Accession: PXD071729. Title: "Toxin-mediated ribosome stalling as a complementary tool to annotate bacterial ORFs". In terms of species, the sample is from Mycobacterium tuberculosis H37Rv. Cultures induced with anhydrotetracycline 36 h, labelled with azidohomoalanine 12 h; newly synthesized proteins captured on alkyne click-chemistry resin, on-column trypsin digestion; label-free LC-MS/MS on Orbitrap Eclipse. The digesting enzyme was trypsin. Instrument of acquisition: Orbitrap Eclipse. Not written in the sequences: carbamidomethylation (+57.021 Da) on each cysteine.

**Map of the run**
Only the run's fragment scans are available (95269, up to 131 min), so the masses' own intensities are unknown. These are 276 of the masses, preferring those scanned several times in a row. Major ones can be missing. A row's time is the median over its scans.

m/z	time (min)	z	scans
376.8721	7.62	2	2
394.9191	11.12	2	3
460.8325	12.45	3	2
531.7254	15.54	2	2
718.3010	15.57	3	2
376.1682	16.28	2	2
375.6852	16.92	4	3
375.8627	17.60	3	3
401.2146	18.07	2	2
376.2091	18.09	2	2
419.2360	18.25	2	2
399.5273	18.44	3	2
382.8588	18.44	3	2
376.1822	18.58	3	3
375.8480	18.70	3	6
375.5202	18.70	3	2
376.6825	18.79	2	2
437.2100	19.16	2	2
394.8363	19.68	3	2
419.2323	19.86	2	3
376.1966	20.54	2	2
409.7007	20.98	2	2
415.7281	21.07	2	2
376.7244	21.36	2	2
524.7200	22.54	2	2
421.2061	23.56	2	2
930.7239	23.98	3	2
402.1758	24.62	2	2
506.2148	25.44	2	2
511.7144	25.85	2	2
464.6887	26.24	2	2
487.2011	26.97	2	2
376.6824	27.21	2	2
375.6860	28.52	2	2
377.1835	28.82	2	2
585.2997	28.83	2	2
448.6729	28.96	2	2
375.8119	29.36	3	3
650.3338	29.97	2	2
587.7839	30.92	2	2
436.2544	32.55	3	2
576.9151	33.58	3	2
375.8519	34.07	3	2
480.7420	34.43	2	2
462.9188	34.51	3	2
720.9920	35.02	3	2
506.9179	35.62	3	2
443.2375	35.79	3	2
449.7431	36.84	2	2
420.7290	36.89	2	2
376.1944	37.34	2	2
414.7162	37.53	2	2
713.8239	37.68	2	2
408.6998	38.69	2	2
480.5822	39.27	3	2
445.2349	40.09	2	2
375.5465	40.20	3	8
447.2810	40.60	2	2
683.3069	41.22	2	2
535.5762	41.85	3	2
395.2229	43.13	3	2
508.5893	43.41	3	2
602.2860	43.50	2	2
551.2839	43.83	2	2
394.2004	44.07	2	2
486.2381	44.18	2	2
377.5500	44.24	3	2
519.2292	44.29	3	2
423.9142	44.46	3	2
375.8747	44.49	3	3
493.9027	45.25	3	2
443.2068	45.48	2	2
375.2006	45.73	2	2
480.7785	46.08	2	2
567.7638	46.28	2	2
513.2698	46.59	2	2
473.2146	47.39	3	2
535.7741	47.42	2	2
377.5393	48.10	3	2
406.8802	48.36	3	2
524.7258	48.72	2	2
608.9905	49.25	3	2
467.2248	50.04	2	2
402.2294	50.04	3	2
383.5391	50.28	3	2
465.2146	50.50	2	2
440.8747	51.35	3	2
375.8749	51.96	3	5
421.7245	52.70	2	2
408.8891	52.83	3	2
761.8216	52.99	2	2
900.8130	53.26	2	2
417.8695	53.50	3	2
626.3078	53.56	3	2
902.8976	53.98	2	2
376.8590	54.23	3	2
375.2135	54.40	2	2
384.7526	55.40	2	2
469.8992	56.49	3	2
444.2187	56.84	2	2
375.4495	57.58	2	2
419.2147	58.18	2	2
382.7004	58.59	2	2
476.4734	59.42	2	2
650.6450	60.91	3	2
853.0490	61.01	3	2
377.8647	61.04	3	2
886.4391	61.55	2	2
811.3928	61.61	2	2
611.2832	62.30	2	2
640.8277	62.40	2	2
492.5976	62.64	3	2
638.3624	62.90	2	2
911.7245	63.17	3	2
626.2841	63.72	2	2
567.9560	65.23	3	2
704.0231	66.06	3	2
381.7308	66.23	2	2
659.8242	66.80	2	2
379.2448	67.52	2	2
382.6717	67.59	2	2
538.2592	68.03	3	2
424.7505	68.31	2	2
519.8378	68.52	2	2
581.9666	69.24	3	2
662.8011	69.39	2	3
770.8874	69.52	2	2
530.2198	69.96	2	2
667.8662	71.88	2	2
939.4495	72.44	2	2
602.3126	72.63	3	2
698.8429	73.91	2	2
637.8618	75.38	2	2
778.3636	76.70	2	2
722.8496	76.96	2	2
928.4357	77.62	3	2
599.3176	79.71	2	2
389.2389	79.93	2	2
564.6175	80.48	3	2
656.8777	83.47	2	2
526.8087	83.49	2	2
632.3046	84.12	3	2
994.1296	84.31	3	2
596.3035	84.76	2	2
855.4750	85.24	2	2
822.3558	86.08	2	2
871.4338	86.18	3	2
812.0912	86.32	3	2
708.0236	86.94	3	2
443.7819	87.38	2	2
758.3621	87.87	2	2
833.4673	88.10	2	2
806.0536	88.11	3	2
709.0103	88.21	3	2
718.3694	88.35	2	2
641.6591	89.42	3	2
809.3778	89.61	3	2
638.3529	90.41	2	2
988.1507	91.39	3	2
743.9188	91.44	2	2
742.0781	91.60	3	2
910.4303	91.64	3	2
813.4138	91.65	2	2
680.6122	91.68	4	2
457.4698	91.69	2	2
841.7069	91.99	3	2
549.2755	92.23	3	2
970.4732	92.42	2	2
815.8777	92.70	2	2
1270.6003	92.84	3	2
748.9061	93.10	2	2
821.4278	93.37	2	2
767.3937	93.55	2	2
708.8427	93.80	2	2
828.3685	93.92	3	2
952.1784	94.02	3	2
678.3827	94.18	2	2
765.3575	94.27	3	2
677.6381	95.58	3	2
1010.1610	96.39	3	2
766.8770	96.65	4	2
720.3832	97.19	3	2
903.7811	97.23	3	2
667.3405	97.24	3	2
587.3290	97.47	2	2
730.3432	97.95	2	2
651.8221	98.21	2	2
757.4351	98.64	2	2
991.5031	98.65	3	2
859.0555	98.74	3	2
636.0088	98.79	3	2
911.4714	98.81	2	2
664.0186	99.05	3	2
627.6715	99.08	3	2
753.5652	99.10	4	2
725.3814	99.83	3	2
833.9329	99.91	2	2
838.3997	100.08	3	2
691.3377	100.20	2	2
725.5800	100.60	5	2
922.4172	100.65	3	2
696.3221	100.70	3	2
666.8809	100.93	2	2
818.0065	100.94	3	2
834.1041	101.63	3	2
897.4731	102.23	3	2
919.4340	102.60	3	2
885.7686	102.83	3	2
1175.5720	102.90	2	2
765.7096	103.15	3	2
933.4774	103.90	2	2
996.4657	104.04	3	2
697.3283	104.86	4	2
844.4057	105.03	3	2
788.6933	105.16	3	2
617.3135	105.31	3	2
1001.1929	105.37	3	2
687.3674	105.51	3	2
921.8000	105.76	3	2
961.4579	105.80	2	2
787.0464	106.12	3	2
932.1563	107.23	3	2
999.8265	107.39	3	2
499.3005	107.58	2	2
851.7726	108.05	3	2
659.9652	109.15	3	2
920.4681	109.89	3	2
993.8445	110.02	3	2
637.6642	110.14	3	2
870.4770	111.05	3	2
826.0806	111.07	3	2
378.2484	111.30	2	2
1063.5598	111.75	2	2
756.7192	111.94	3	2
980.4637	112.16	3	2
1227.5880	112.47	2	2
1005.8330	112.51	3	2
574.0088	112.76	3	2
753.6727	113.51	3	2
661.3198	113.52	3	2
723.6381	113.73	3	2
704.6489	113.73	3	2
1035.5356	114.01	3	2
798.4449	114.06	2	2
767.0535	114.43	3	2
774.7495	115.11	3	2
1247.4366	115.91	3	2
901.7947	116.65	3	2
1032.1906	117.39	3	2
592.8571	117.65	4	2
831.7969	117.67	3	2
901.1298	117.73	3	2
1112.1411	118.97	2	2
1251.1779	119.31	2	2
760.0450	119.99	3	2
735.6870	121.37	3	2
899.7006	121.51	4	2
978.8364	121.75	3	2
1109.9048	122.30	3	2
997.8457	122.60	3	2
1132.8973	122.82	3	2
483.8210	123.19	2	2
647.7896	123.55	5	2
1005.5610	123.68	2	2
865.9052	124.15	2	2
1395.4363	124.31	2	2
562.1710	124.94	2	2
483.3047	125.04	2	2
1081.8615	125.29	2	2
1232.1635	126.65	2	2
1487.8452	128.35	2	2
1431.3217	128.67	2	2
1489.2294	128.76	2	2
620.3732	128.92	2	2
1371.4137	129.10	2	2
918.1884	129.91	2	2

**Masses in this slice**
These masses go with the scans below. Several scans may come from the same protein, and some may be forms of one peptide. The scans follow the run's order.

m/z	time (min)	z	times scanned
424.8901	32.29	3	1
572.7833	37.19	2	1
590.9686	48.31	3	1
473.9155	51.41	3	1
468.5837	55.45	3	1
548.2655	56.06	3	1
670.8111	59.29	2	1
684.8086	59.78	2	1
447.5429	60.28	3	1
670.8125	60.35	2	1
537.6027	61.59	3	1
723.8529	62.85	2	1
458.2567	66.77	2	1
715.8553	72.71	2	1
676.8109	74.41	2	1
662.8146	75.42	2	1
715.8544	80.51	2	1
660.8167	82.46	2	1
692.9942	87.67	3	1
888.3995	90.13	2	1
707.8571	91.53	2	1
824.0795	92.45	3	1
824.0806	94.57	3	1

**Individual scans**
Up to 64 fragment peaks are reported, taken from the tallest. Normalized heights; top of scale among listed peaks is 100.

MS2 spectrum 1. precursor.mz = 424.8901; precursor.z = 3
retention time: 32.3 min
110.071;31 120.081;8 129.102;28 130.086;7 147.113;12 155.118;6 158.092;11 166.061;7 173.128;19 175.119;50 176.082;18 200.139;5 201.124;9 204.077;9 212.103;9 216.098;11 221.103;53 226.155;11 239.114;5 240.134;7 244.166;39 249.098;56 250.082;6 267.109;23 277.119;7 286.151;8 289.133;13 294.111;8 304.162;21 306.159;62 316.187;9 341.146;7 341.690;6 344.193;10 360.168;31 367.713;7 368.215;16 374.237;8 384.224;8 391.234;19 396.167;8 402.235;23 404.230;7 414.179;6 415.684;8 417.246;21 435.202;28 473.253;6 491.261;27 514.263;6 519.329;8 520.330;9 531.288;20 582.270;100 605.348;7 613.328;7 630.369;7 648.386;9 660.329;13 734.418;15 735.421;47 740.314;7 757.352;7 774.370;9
Likeliest peptide: KSSVPNENIER
Reliability: very strong
Source protein: Probable transcriptional regulatory protein Rv2603c (Rv2603c, P9WGA5)
Fragment ions:
y1	175.119
y2	304.162
y3	417.246
y4	531.288
y5	660.329
y6	774.370
b4	402.235
b6	613.328
y1-NH3	158.092
y2-H2O	286.151
y4-NH3	514.263
y6-NH3	757.352
b4-H2O	384.224
a4	374.237

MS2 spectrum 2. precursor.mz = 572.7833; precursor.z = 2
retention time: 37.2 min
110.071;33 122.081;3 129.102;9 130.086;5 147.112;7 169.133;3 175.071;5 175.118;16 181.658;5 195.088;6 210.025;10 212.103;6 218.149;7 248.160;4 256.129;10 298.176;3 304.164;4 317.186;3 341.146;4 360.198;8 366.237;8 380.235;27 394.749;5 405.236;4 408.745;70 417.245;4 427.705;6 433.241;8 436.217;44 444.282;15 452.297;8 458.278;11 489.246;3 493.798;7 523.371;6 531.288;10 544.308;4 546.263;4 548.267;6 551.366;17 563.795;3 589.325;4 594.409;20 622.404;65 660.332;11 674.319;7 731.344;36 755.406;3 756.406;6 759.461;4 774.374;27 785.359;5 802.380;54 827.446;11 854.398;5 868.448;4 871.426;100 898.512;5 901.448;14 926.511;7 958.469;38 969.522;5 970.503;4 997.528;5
Against scan 1, the neutral mass is about 128.10 Da lighter. The peaks in common include scan 1's y1, y2, y3, y4, y5 and y6.
Likeliest peptide: SSVPNENIER
Reliability: very strong
Source protein: Probable transcriptional regulatory protein Rv2603c (Rv2603c, P9WGA5)
Fragment ions:
y1	175.118
y2	304.164
y3	417.245
y4	531.288
y5	660.332
y6	774.374
y7	871.426
y7 2+	436.217
y8	970.503
b2	175.071
y7-NH3	854.398
y7-NH3 2+	427.705
b3-H2O	256.129
internal-PNE	341.146
Another precursor seems to contribute: RVPVVAHGVAGGAGEGQR, charge 3, m/z 572.98; its peaks: y3 360.198, b4 452.297, y5 546.263, b5 551.366, b6 622.404, y7 674.319, y8 731.344, b7 759.461, y9 802.380, y10 901.448, y11 958.469

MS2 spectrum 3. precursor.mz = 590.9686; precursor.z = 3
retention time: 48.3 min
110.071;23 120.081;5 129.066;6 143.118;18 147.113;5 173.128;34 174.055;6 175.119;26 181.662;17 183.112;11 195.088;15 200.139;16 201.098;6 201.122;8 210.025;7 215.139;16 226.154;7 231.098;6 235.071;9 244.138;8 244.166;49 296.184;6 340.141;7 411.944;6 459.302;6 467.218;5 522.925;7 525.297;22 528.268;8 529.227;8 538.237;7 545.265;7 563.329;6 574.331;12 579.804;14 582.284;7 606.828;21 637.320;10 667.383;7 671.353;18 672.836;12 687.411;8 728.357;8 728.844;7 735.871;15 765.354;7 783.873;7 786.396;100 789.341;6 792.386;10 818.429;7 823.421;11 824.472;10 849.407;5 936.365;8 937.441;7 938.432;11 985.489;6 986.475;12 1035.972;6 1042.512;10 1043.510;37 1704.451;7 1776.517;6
Likeliest peptide: AVQQADGSW(kyn)HIDGVKR
Reliability: strong
Source protein: Broad-specificity linear acyl-CoA dehydrogenase FadE5 (fadE5, O53666)
Fragment ions:
y1	175.119
y4	459.302
y5	574.331
y6	687.411
y7	824.472
y10 2+	579.804
y11 2+	637.320
y12 2+	672.836
y13-NH3 2+	728.357
y14-NH3 2+	792.386
a2	143.118
immonium H	110.071

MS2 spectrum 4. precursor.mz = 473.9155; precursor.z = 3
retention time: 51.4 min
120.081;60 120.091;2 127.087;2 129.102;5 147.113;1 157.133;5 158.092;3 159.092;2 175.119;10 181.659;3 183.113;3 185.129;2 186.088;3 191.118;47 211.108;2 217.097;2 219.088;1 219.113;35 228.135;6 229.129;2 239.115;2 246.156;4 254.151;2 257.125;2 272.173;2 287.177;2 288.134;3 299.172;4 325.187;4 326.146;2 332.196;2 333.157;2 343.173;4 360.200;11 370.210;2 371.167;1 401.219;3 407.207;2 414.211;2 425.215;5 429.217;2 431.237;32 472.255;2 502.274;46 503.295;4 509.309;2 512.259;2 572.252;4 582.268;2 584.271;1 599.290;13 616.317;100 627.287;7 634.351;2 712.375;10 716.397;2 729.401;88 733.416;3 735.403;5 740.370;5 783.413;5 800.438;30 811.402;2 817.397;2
Likeliest peptide: THSVM(ox)LPESFKK
Reliability: strong
Source protein: Broad-specificity linear acyl-CoA dehydrogenase FadE5 (fadE5, O53666)
Fragment ions:
y1	147.113
y4	509.309
y6	735.403
b2	239.115
b3	326.146
b4	425.215
b5	572.252
b6 2+	343.173
y1-H2O	129.102
y4-H2O 2+	246.156
b4-H2O	407.207
immonium F	120.081
Another precursor seems to contribute: FALNAANAR, charge 2, m/z 474.26; its peaks: y1 175.119, b2 219.113, b3 332.196, y3 360.200, y4 431.237, y5 502.274, y6 616.317, y7 729.401, y8 800.438

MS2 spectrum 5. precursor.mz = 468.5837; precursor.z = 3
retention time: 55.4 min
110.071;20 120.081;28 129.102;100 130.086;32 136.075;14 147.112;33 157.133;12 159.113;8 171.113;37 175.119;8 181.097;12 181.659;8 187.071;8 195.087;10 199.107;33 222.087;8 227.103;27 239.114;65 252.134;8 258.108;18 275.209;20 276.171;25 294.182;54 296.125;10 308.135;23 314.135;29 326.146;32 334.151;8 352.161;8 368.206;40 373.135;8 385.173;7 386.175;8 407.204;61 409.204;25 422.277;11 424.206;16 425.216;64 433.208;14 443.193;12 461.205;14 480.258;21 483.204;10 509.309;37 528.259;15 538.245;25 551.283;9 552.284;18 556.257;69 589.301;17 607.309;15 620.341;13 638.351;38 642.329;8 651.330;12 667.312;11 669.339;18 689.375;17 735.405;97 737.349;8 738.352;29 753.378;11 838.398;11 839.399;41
Relative to scan 4, this peptide measures about 16.00 Da lighter. The peaks in common include scan 4's b2, b3, b4, y1, y4 and y6. Moved by the same mass: that scan's b5 to 556.257.
Likeliest peptide: THSVMLPESFKK
Reliability: very strong
Source protein: Broad-specificity linear acyl-CoA dehydrogenase FadE5 (fadE5, O53666)
Fragment ions:
y1	147.112
y2	275.209
y3	422.277
y4	509.309
y5	638.351
y6	735.405
y6 2+	368.206
b2	239.114
b3	326.146
b4	425.216
b5	556.257
b6	669.339
y1-H2O	129.102
y1-NH3	130.086
y5-H2O	620.341
b3-H2O	308.135
b4-H2O	407.204
b5-H2O	538.245
b6-H2O	651.330
a5	528.259
internal-PE-CO	199.107
internal-PE	227.103
internal-FK	276.171
internal-PES-H2O	296.125
internal-PES	314.135
internal-PESF	461.205
internal-PESFK	589.301
immonium H	110.071
immonium F	120.081

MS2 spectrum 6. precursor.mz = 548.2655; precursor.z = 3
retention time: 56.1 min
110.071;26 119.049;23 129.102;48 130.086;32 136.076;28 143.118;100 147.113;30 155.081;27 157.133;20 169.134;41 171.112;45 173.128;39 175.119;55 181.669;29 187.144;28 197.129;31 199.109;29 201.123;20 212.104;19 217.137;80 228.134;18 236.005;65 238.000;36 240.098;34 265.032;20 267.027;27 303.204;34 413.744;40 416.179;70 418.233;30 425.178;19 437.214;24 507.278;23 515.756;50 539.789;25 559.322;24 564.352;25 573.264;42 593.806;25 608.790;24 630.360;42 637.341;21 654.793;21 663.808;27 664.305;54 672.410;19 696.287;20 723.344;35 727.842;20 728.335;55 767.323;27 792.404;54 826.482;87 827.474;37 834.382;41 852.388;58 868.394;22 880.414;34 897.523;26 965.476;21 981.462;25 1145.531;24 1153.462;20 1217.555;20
Against scan 3, the neutral mass is about 128.11 Da lighter. Shifted by that mass, divided by the ion's charge: that scan's y10 2+ to 515.756 (y9 2+ here), y11 2+ to 573.264 (y10 2+ here), y12 2+ to 608.790 (y11 2+ here).
Likeliest peptide: AVQQADGSW(diox)HIDGVK
Reliability: strong
Source protein: Broad-specificity linear acyl-CoA dehydrogenase FadE5 (fadE5, O53666)
Fragment ions:
y1	147.113
y3	303.204
y4	418.233
y9 2+	515.756
y10	1145.531
y10 2+	573.264
y11 2+	608.790
b2	171.112
y1-H2O	129.102
y1-NH3	130.086
y12-H2O 2+	663.808
y12-NH3 2+	664.305
y13-H2O 2+	727.842
y13-NH3 2+	728.335
a2	143.118
immonium H	110.071

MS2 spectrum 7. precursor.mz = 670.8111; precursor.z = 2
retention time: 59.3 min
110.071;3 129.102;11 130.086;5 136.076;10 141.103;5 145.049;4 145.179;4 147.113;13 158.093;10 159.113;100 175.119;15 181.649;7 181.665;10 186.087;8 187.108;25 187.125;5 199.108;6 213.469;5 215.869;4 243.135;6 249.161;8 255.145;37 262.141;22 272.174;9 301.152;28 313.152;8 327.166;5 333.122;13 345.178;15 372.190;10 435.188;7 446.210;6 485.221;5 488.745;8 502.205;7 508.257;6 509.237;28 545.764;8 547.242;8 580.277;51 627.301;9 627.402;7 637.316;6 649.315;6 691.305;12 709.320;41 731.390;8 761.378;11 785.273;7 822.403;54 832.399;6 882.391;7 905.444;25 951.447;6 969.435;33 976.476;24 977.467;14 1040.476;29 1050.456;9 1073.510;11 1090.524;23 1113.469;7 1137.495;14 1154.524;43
Likeliest peptide: SVNAM(ox)LEAGW(kyn)DK
Reliability: strong
Source protein: Broad-specificity linear acyl-CoA dehydrogenase FadE5 (fadE5, O53666)
Fragment ions:
y1	147.113
y2	262.141
y4	509.237
y5	580.277
y6	709.320
y7	822.403
y8	969.435
y8 2+	485.221
y9	1040.476
y10	1154.524
y11 2+	627.301
b2	187.108
b3	301.152
b4	372.190
b8	832.399
y1-H2O	129.102
y1-NH3	130.086
y3-NH3	435.188
y6-H2O	691.305
y8-CH4SO	905.444
y9-CH4SO	976.476
y10-CH4SO	1090.524
y10-NH3	1137.495
b5-NH3	502.205
a2	159.113
internal-NA-CO	158.093
internal-NA	186.087
internal-LE	243.135
internal-NAM(ox)	333.122
internal-NAM(ox)L	446.210

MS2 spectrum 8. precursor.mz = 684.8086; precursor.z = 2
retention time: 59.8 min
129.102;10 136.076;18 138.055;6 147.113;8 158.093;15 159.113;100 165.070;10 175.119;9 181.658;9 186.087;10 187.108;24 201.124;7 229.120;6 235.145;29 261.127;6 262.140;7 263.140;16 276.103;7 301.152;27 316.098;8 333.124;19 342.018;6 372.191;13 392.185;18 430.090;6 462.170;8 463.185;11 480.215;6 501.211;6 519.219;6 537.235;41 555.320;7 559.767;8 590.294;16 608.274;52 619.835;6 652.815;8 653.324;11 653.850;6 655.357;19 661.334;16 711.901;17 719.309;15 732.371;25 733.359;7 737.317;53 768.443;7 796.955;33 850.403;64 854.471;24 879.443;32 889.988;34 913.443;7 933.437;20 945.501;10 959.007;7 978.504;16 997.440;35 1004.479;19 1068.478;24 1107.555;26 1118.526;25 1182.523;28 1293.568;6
Relative to scan 7, the neutral mass is about 27.99 Da heavier. Recurring here: that scan's b2, b3, b4, y1 and y2. Moved by the same mass: scan 7's y4 to 537.235, y5 to 608.274, y6 to 737.317, y7 to 850.403, y8 to 997.440.
Likeliest peptide: SVNAM(ox)LEAGW(diox)DK
Reliability: strong
Source protein: Broad-specificity linear acyl-CoA dehydrogenase FadE5 (fadE5, O53666)
Fragment ions:
y1	147.113
y2	262.140
y3	480.215
y4	537.235
y5	608.274
y6	737.317
y7	850.403
y8	997.440
y9	1068.478
y10	1182.523
b2	187.108
b3	301.152
b4	372.191
y1-H2O	129.102
y3-NH3	463.185
y6-H2O	719.309
y8-CH4SO	933.437
y9-CH4SO	1004.479
y10-CH4SO	1118.526
b5-H2O	501.211
a2	159.113
parent-CH4SO 2+	652.815
internal-NA-CO	158.093
internal-NA	186.087
internal-M(ox)L	261.127
internal-GW(diox)	276.103
internal-NAM(ox)	333.124
internal-AGW(diox)D	462.170

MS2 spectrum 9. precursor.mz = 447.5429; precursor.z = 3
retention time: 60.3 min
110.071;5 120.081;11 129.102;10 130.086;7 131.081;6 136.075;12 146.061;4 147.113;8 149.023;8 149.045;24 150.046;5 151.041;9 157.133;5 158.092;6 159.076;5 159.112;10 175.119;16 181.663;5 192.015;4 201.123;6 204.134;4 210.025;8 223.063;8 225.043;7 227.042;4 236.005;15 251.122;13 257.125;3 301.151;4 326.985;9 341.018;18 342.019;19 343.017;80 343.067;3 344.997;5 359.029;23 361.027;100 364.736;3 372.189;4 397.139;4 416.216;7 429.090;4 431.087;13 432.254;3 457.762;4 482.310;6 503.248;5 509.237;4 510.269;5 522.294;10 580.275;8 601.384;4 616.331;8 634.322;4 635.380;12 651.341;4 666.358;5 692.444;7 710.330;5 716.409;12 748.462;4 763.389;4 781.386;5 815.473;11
Likeliest peptide: SVNAM(ox)LEAGW(kyn)DK
Reliability: weak
Source protein: Broad-specificity linear acyl-CoA dehydrogenase FadE5 (fadE5, O53666), if the peptide is right
Fragment ions:
y1	147.113
y4	509.237
y5	580.275
b3	301.151
b4	372.189
y1-H2O	129.102
y1-NH3	130.086
a2	159.112

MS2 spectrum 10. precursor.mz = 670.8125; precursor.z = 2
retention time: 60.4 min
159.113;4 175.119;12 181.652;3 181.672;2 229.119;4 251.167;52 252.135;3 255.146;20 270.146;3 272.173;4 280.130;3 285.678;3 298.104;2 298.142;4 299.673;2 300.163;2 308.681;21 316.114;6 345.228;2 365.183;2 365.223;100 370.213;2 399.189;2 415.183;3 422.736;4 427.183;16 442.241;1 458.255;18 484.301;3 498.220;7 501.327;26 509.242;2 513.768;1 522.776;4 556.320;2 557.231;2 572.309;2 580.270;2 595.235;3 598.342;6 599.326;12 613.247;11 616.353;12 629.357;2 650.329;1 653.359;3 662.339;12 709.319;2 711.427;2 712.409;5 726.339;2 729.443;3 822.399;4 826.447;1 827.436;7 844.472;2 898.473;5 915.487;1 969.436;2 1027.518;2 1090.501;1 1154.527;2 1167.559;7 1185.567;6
Likeliest peptide: no peptide assigned

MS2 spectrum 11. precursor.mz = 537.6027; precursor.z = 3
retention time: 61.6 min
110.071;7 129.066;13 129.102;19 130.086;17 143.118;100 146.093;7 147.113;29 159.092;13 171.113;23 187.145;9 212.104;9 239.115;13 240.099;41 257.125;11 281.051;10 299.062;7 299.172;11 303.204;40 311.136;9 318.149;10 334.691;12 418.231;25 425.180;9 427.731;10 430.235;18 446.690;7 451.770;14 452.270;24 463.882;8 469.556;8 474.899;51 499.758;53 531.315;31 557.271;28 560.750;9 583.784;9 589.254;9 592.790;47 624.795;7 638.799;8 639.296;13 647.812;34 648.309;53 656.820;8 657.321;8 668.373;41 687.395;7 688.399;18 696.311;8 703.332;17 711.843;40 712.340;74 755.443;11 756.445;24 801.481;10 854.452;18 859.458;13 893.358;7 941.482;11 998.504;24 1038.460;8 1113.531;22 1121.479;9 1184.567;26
Against scan 6, this peptide measures about 31.99 Da lighter. Shared peaks include scan 6's b2, y1, y3 and y4. Shifted by that mass, divided by the ion's charge: that scan's y9 2+ to 499.758, y10 to 1113.531, y10 2+ to 557.271, y11 2+ to 592.790.
Likeliest peptide: AVQQADGSWHIDGVK
Reliability: very strong
Source protein: Broad-specificity linear acyl-CoA dehydrogenase FadE5 (fadE5, O53666)
Fragment ions:
y1	147.113
y3	303.204
y4	418.231
y5	531.315
y6	668.373
y6 2+	334.691
y7	854.452
y7 2+	427.731
y8	941.482
y9	998.504
y9 2+	499.758
y10	1113.531
y10 2+	557.271
y11	1184.567
y11 2+	592.790
y12 2+	656.820
b2	171.113
b3	299.172
y1-H2O	129.102
y1-NH3	130.086
y11-H2O 2+	583.784
y12-H2O 2+	647.812
y12-NH3 2+	648.309
y13-H2O 2+	711.843
y13-NH3 2+	712.340
a2	143.118
internal-QQ	257.125
immonium H	110.071
immonium W	159.092
y12 2+ iso1	657.321

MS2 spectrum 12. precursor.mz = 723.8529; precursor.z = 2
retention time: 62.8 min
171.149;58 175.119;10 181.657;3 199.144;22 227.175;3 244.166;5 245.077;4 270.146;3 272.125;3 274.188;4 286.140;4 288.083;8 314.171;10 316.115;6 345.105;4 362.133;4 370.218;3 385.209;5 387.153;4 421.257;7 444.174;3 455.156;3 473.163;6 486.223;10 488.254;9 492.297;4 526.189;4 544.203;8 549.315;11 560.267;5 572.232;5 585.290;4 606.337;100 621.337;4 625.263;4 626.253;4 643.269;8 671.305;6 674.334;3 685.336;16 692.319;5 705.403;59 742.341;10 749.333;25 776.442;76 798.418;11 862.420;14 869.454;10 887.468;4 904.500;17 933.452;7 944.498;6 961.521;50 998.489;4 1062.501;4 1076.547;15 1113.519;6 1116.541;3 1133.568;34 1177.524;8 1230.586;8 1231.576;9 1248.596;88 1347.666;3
Likeliest peptide: VGIDEALGGM(ox)PM(ox)PK
Reliability: strong
Source protein: Broad-specificity linear acyl-CoA dehydrogenase FadE5 (fadE5, O53666)
Fragment ions:
y2	244.166
y4	488.254
y6	692.319
y7	749.333
y8	862.420
y9	933.452
y10	1062.501
y11	1177.524
b4	385.209
b6	585.290
y7-CH4SO	685.336
y8-CH4SO	798.418
y9-CH4SO	869.454
y11-CH4SO	1113.519
Another precursor seems to contribute: VVDGDGQAVGGAFVR, charge 2, m/z 723.87; its peaks: y1 175.119, b2 199.144, y2 274.188, b3 314.171, y3 421.257, b5 486.223, y4 492.297, y5 549.315, y6 606.337, b7 671.305, y7 705.403, b8 742.341, y8 776.442, y9 904.500, y10 961.521, y11 1076.547, y12 1133.568, y13 1248.596, y14 1347.666

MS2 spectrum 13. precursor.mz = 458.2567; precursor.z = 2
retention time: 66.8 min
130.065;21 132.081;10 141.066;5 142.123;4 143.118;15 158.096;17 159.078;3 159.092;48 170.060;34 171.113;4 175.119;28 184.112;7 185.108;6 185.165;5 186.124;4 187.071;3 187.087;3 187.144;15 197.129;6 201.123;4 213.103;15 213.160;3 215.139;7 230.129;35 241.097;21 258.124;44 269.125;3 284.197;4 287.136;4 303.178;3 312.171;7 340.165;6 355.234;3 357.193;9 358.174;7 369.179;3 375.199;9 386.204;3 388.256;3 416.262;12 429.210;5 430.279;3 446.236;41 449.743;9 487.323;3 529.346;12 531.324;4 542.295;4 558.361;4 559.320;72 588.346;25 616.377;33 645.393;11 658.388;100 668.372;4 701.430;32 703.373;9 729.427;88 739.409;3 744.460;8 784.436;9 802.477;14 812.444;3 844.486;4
Likeliest peptide: WAVLAAER
Reliability: very strong
Source protein: Broad-specificity linear acyl-CoA dehydrogenase FadE5 (fadE5, O53666)
Fragment ions:
y1	175.119
y3	375.199
y4	446.236
y5	559.320
y6	658.388
y7	729.427
b2	258.124
b3	357.193
y2-NH3	287.136
y3-NH3	358.174
y4-NH3	429.210
y5-NH3	542.295
a2	230.129
parent-NH3 2+	449.743
internal-VL-CO	185.165
internal-VL	213.160
internal-AVL	284.197
internal-AVLA	355.234
immonium W	159.092
Another precursor seems to contribute: GIVSAVGAIK, charge 2, m/z 457.79; its peaks: b2 171.113, y4 388.256, y5 487.323, y6 558.361, y7 645.393, y8 744.460

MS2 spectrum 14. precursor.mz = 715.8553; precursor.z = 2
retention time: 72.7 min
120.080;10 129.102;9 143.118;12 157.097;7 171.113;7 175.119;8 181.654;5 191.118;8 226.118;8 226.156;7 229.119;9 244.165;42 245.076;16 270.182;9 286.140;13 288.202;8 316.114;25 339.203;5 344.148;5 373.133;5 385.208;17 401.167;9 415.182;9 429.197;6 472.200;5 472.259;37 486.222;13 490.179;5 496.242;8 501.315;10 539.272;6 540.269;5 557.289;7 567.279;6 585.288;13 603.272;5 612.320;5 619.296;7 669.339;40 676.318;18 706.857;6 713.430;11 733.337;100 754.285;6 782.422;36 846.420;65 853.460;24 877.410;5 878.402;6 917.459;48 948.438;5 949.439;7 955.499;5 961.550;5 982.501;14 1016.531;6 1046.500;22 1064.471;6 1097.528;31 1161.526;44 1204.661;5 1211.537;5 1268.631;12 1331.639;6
Compared with scan 12, this peptide measures about 16.00 Da lighter. The peaks in common include that scan's b4, b6 and y2. Shifted by that mass: that scan's y4 to 472.259, y6 to 676.318, y7 to 733.337, y8 to 846.420, y9 to 917.459.
Likeliest peptide: VGIDEALGGM(ox)PMPK
Reliability: very strong
Source protein: Broad-specificity linear acyl-CoA dehydrogenase FadE5 (fadE5, O53666)
Fragment ions:
y2	244.165
y4	472.259
y5	619.296
y6	676.318
y7	733.337
y8	846.420
y9	917.459
y10	1046.500
y11	1161.526
y13	1331.639
b2	157.097
b3	270.182
b4	385.208
b6	585.288
y2-H2O	226.156
y6-CH4SO	612.320
y7-CH4SO	669.339
y8-CH4SO	782.422
y9-CH4SO	853.460
y10-CH4SO	982.501
y11-CH4SO	1097.528
b5-H2O	496.242
b6-H2O	567.279
a2	129.102
a6	557.289
parent-H2O 2+	706.857
internal-GI-CO	143.118
internal-GI	171.113
internal-ID	229.119
internal-DE	245.076
internal-GID	286.140
internal-DEA	316.114
internal-GIDE	415.182
internal-IDEA	429.197

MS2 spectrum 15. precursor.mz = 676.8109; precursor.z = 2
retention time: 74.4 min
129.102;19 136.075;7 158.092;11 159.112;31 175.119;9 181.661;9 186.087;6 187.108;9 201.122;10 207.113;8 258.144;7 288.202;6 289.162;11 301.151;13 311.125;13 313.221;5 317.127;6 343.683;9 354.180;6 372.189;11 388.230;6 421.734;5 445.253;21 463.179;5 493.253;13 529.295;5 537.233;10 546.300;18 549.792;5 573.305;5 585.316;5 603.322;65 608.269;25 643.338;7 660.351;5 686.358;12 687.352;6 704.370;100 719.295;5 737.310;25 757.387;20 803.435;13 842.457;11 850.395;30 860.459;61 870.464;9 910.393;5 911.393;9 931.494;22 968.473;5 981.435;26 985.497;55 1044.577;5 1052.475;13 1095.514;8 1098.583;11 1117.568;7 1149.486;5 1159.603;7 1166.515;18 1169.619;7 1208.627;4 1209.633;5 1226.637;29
Against scan 8, the neutral mass is about 16.00 Da lighter. Shared peaks include scan 8's b2, b3, b4, y4, y5, y6 and y7. Shifted by that mass: that scan's y8 to 981.435, y9 to 1052.475, y10 to 1166.515.
Likeliest peptide: SVNAMLEAGW(diox)DK
Reliability: strong
Source protein: Broad-specificity linear acyl-CoA dehydrogenase FadE5 (fadE5, O53666)
Fragment ions:
y4	537.233
y5	608.269
y6	737.310
y7	850.395
y8	981.435
y9	1052.475
y10	1166.515
b2	187.108
b3	301.151
b4	372.189
y1-H2O	129.102
y3-NH3	463.179
y6-H2O	719.295
y10-NH3	1149.486
b4-H2O	354.180
a2	159.112
internal-NAM	317.127

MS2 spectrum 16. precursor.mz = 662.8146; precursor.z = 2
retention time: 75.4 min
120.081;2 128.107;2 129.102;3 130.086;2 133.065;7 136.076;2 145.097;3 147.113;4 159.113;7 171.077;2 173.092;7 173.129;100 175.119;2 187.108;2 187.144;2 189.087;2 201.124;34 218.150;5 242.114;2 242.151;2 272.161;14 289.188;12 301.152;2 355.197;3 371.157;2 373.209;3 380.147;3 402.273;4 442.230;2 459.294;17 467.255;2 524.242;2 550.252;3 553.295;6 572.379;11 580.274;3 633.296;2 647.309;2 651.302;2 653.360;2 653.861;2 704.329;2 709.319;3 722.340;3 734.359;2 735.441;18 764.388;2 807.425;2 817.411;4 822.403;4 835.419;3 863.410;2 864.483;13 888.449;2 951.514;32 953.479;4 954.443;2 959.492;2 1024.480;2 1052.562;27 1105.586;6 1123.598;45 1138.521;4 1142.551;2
Likeliest peptide: SVNAMLEAGW(kyn)DK
Reliability: very weak
Source protein: Broad-specificity linear acyl-CoA dehydrogenase FadE5 (fadE5, O53666), if the peptide is right
Fragment ions:
y1	147.113
y5	580.274
y6	709.319
y7	822.403
y9	1024.480
y10	1138.521
b2	187.108
b3	301.152
y1-H2O	129.102
y1-NH3	130.086
a2	159.113

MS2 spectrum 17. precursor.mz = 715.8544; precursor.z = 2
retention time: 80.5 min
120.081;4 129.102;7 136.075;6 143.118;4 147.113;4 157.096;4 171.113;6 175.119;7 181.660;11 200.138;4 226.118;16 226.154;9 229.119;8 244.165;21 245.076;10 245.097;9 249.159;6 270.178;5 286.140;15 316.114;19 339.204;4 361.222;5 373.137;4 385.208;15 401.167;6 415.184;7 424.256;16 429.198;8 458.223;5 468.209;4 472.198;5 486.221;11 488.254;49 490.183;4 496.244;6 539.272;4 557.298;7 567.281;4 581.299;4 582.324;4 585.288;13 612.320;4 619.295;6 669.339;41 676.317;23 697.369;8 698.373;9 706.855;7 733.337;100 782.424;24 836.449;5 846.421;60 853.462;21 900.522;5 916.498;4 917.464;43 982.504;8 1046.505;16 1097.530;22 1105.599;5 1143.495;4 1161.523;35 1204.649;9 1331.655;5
Same precursor as scan 14, but 8 min later. A modification may sit on another residue here, which would move the fragments between the two sites. Recurring here: scan 14's y2, y5, y6, y7, y8, y9, y10 and y11.
Likeliest peptide: VGIDEALGGMPM(ox)PK
Reliability: very strong
Source protein: Broad-specificity linear acyl-CoA dehydrogenase FadE5 (fadE5, O53666)
Fragment ions:
y1	147.113
y2	244.165
y4	488.254
y5	619.295
y6	676.317
y7	733.337
y8	846.421
y9	917.464
y10	1046.505
y11	1161.523
b2	157.096
b3	270.178
b4	385.208
b6	585.288
b7	698.373
y2-H2O	226.154
y4-CH4SO	424.256
y6-CH4SO	612.320
y7-CH4SO	669.339
y8-CH4SO	782.424
y9-CH4SO	853.462
y10-CH4SO	982.504
y11-CH4SO	1097.530
b5-H2O	496.244
b6-H2O	567.281
a2	129.102
parent-H2O 2+	706.855
internal-GI-CO	143.118
internal-GI	171.113
internal-ID	229.119
internal-DE	245.076
internal-PM(ox)	245.097
internal-GID	286.140
internal-DEA	316.114
internal-GIDE	415.184
internal-IDEA	429.198

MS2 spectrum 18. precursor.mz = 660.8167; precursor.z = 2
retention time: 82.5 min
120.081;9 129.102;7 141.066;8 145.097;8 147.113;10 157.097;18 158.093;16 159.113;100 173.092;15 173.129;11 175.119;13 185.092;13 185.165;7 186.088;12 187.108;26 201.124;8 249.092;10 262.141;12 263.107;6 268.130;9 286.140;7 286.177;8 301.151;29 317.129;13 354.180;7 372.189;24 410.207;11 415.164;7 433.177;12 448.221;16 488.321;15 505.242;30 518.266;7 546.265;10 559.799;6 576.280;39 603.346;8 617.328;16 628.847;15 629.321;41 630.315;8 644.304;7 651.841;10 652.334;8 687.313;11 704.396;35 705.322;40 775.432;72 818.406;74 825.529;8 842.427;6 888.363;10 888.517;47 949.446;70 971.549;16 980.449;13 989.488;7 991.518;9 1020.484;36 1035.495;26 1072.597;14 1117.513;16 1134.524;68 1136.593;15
Against scan 15, the neutral mass is about 31.99 Da lighter. The peaks in common include scan 15's b2, b3 and b4. Shifted by that mass: scan 15's y4 to 505.242, y5 to 576.280, y6 to 705.322, y7 to 818.406, y8 to 949.446.
Likeliest peptide: SVNAMLEAGWDK
Reliability: very strong
Source protein: Broad-specificity linear acyl-CoA dehydrogenase FadE5 (fadE5, O53666)
Fragment ions:
y1	147.113
y2	262.141
y3	448.221
y4	505.242
y5	576.280
y6	705.322
y7	818.406
y8	949.446
y9	1020.484
y10	1134.524
b2	187.108
b3	301.151
b4	372.189
y1-H2O	129.102
y6-H2O	687.313
b4-H2O	354.180
a2	159.113
internal-NA-CO	158.093
internal-NA	186.088
internal-NAM	317.129
Another precursor seems to contribute: SPTM(ox)LATDLSLR, charge 2, m/z 660.85; its peaks: y1 175.119, b2 185.092, b3 286.140, b4 433.177, y4 488.321, y5 603.346, y6 704.396, y7 775.432, y8 888.517

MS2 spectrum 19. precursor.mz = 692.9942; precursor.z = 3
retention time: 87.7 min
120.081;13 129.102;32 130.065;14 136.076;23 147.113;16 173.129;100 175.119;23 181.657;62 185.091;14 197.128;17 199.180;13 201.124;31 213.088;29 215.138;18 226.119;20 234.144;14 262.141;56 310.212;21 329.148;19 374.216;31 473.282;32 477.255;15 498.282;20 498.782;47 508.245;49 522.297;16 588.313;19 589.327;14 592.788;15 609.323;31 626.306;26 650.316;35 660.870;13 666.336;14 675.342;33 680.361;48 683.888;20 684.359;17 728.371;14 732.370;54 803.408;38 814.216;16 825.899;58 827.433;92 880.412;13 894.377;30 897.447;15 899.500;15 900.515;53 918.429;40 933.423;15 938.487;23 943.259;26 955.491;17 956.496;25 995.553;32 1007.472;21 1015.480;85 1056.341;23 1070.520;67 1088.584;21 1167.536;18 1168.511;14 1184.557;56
Likeliest peptide: GWGSTMVLTEPDAGSDVGAAR
Reliability: strong
Source protein: Broad-specificity linear acyl-CoA dehydrogenase FadE5 (fadE5, O53666)
Fragment ions:
y1	175.119
y4	374.216
y5	473.282
y6	588.313
y7	675.342
y8	732.370
y9	803.408
y10	918.429
y11	1015.480
y11 2+	508.245
y18-NH3 2+	880.412
Another precursor seems to contribute: GHVFNALGDCLDEPGYGEK, charge 3, m/z 693.31; its peaks: y1 147.113, b6 626.306, y6 650.316, y9 1007.472, b11 1184.557

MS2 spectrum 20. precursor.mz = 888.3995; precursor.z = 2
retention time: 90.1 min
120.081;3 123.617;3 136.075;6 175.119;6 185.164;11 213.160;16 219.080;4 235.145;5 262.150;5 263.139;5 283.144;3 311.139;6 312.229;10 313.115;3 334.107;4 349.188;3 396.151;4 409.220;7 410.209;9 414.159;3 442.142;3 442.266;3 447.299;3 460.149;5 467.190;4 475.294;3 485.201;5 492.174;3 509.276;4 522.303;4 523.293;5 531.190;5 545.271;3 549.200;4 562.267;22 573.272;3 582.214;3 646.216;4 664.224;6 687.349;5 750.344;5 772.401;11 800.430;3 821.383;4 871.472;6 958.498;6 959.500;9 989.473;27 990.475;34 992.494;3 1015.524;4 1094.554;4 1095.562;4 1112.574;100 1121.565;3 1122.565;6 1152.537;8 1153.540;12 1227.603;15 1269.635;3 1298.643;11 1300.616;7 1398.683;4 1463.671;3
Likeliest peptide: N(deam)GGTM(ox)ADPGSVSYLFSR
Reliability: very strong
Source protein: Probable transcriptional regulatory protein Rv2603c (Rv2603c, P9WGA5)
Fragment ions:
y1	175.119
y2	262.150
y3	409.220
y4	522.303
y6	772.401
y7	871.472
y8	958.498
y9	1015.524
y10	1112.574
y11	1227.603
y12	1298.643
b6	549.200
b7	664.224
y10-H2O	1094.554
y10-NH3	1095.562
b4-H2O	313.115
b5-CH4SO	414.159
b5-H2O	460.149
b6-CH4SO	485.201
b6-H2O	531.190
b7-H2O	646.216
internal-M(ox)A	219.080
internal-M(ox)AD	334.107
immonium F	120.081
immonium Y	136.075

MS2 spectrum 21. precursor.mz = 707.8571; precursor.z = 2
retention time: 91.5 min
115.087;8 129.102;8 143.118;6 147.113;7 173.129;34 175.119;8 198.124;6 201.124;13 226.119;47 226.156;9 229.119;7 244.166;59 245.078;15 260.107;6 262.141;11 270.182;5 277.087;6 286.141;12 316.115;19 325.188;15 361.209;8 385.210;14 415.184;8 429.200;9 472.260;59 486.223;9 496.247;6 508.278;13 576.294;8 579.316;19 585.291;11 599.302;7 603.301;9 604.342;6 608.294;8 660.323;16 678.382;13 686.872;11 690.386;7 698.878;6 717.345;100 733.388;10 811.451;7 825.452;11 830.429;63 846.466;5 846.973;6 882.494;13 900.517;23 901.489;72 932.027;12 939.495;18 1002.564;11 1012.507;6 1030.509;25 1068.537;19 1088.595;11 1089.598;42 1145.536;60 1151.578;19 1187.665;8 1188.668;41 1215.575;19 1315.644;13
Against scan 17, the neutral mass is about 15.99 Da lighter. Shared peaks include that scan's b3, b4, b6, y1 and y2. Shifted by that mass: that scan's y4 to 472.260, y5 to 603.301, y6 to 660.323, y7 to 717.345, y8 to 830.429.
Likeliest peptide: VGIDEALGGMPMPK
Reliability: very strong
Source protein: Broad-specificity linear acyl-CoA dehydrogenase FadE5 (fadE5, O53666)
Fragment ions:
y1	147.113
y2	244.166
y4	472.260
y5	603.301
y6	660.323
y7	717.345
y8	830.429
y10	1030.509
y11	1145.536
y13	1315.644
b3	270.182
b4	385.210
b6	585.291
y2-H2O	226.156
y10-H2O	1012.507
b5-H2O	496.247
a2	129.102
internal-GID	286.141
internal-DEA	316.115
internal-GIDE	415.184
internal-IDEA	429.200
Another precursor seems to contribute: TVM(ox)ENFVAFVDK, charge 2, m/z 708.34; its peaks: b2 201.124, y2 262.141, y3 361.209, y4 508.278, y5 579.316, y6 678.382, y7 825.452, y8 939.495, y9 1068.537, y10 1215.575

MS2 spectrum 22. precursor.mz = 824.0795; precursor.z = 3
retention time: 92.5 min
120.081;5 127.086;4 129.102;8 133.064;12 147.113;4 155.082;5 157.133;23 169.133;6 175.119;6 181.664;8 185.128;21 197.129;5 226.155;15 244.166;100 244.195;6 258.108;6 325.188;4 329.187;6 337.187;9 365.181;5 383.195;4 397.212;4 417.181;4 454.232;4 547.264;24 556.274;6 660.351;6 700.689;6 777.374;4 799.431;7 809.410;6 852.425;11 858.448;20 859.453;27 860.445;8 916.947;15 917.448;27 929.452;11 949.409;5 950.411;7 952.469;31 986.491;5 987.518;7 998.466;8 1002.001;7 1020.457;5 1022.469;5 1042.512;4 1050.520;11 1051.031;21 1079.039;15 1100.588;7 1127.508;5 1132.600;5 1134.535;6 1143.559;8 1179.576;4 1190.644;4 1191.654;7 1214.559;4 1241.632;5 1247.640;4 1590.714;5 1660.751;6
Likeliest peptide: LAEGPVAESFVEGDRNPPVFDPK
Reliability: very strong
Source protein: Broad-specificity linear acyl-CoA dehydrogenase FadE5 (fadE5, O53666)
Fragment ions:
y1	147.113
y2	244.166
y7	799.431
y11	1241.632
y15 2+	852.425
y16 2+	916.947
y17 2+	952.469
y18 2+	1002.001
y19 2+	1050.520
y20 2+	1079.039
y21 2+	1143.559
b2	185.128
y1-H2O	129.102
y2-H2O	226.155
a2	157.133
internal-GP-CO	127.086
internal-GP	155.082
internal-PV-CO	169.133
internal-PV	197.129
internal-AEG	258.108
internal-GPVA	325.188
internal-EGPV	383.195
internal-PVAE	397.212
internal-PPVFD	556.274
immonium F	120.081
y16 2+ iso1	917.448

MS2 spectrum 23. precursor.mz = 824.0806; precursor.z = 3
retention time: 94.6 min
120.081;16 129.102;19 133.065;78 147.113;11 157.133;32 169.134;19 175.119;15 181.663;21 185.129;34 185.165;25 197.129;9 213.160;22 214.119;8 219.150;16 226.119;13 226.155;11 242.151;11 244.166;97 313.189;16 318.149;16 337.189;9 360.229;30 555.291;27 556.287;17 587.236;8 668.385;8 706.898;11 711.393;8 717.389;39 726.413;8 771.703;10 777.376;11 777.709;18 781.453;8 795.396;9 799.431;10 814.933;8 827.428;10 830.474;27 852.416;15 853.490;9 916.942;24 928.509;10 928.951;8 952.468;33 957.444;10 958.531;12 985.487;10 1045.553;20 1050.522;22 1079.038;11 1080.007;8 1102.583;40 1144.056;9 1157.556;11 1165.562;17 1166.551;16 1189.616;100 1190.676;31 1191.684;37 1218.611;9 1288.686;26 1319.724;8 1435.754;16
The same precursor as scan 22, but 2 min later. The peaks in common include that scan's y1, y2, y7, y15 2+, y16 2+, y17 2+, y19 2+ and y20 2+.
Likeliest peptide: LAEGPVAESFVEGDRNPPVFDPK
Reliability: strong
Source protein: Broad-specificity linear acyl-CoA dehydrogenase FadE5 (fadE5, O53666)
Fragment ions:
y1	147.113
y2	244.166
y7	799.431
y15 2+	852.416
y16 2+	916.942
y17 2+	952.468
y19 2+	1050.522
y20 2+	1079.038
b2	185.129
y1-H2O	129.102
y2-H2O	226.155
a2	157.133
immonium F	120.081
Another precursor seems to contribute: IVFVSGSQLGAELATR, charge 2, m/z 824.46; its peaks: y1 175.119, b2 213.160, b3 360.229, y7 717.389, y8 830.474, y9 958.531, y11 1102.583, y12 1189.616, y13 1288.686, y14 1435.754

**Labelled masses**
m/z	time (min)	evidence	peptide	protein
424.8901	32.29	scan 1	KSSVPNENIER	Rv2603c
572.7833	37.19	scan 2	SSVPNENIER	Rv2603c
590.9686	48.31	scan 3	AVQQADGSW(kyn)HIDGVKR	fadE5
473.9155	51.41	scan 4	THSVM(ox)LPESFKK	fadE5
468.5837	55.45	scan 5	THSVMLPESFKK	fadE5
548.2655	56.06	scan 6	AVQQADGSW(diox)HIDGVK	fadE5
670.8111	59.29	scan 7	SVNAM(ox)LEAGW(kyn)DK	fadE5
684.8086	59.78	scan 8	SVNAM(ox)LEAGW(diox)DK	fadE5
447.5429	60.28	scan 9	SVNAM(ox)LEAGW(kyn)DK (only a guess)	fadE5, if the peptide is right
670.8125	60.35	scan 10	unknown	-
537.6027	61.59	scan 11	AVQQADGSWHIDGVK	fadE5
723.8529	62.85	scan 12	VGIDEALGGM(ox)PM(ox)PK	fadE5
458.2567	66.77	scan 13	WAVLAAER	fadE5
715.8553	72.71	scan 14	VGIDEALGGM(ox)PMPK	fadE5
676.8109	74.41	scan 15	SVNAMLEAGW(diox)DK	fadE5
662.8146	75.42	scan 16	SVNAMLEAGW(kyn)DK (only a guess)	fadE5, if the peptide is right
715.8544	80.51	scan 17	VGIDEALGGMPM(ox)PK	fadE5
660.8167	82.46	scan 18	SVNAMLEAGWDK	fadE5
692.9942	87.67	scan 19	GWGSTMVLTEPDAGSDVGAAR	fadE5
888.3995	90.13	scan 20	N(deam)GGTM(ox)ADPGSVSYLFSR	Rv2603c
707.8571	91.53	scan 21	VGIDEALGGMPMPK	fadE5
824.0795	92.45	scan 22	LAEGPVAESFVEGDRNPPVFDPK	fadE5
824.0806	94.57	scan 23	LAEGPVAESFVEGDRNPPVFDPK	fadE5

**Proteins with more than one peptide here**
- Scans 1, 2 and 20: 3 peptides of Probable transcriptional regulatory protein Rv2603c (Rv2603c, P9WGA5). These scans cover residues 58-68 and 121-137 of its 251 residues.
- Scans 3, 4, 5, 6, 7, 8, 11, 12, 13, 14, 15, 17, 18, 19, 21, 22 and 23: 8 peptides of Broad-specificity linear acyl-CoA dehydrogenase FadE5 (fadE5, O53666). These scans cover residues 48-108, 149-177 and 180-195 of its 611 residues. Scans 9 and 16 may belong here too.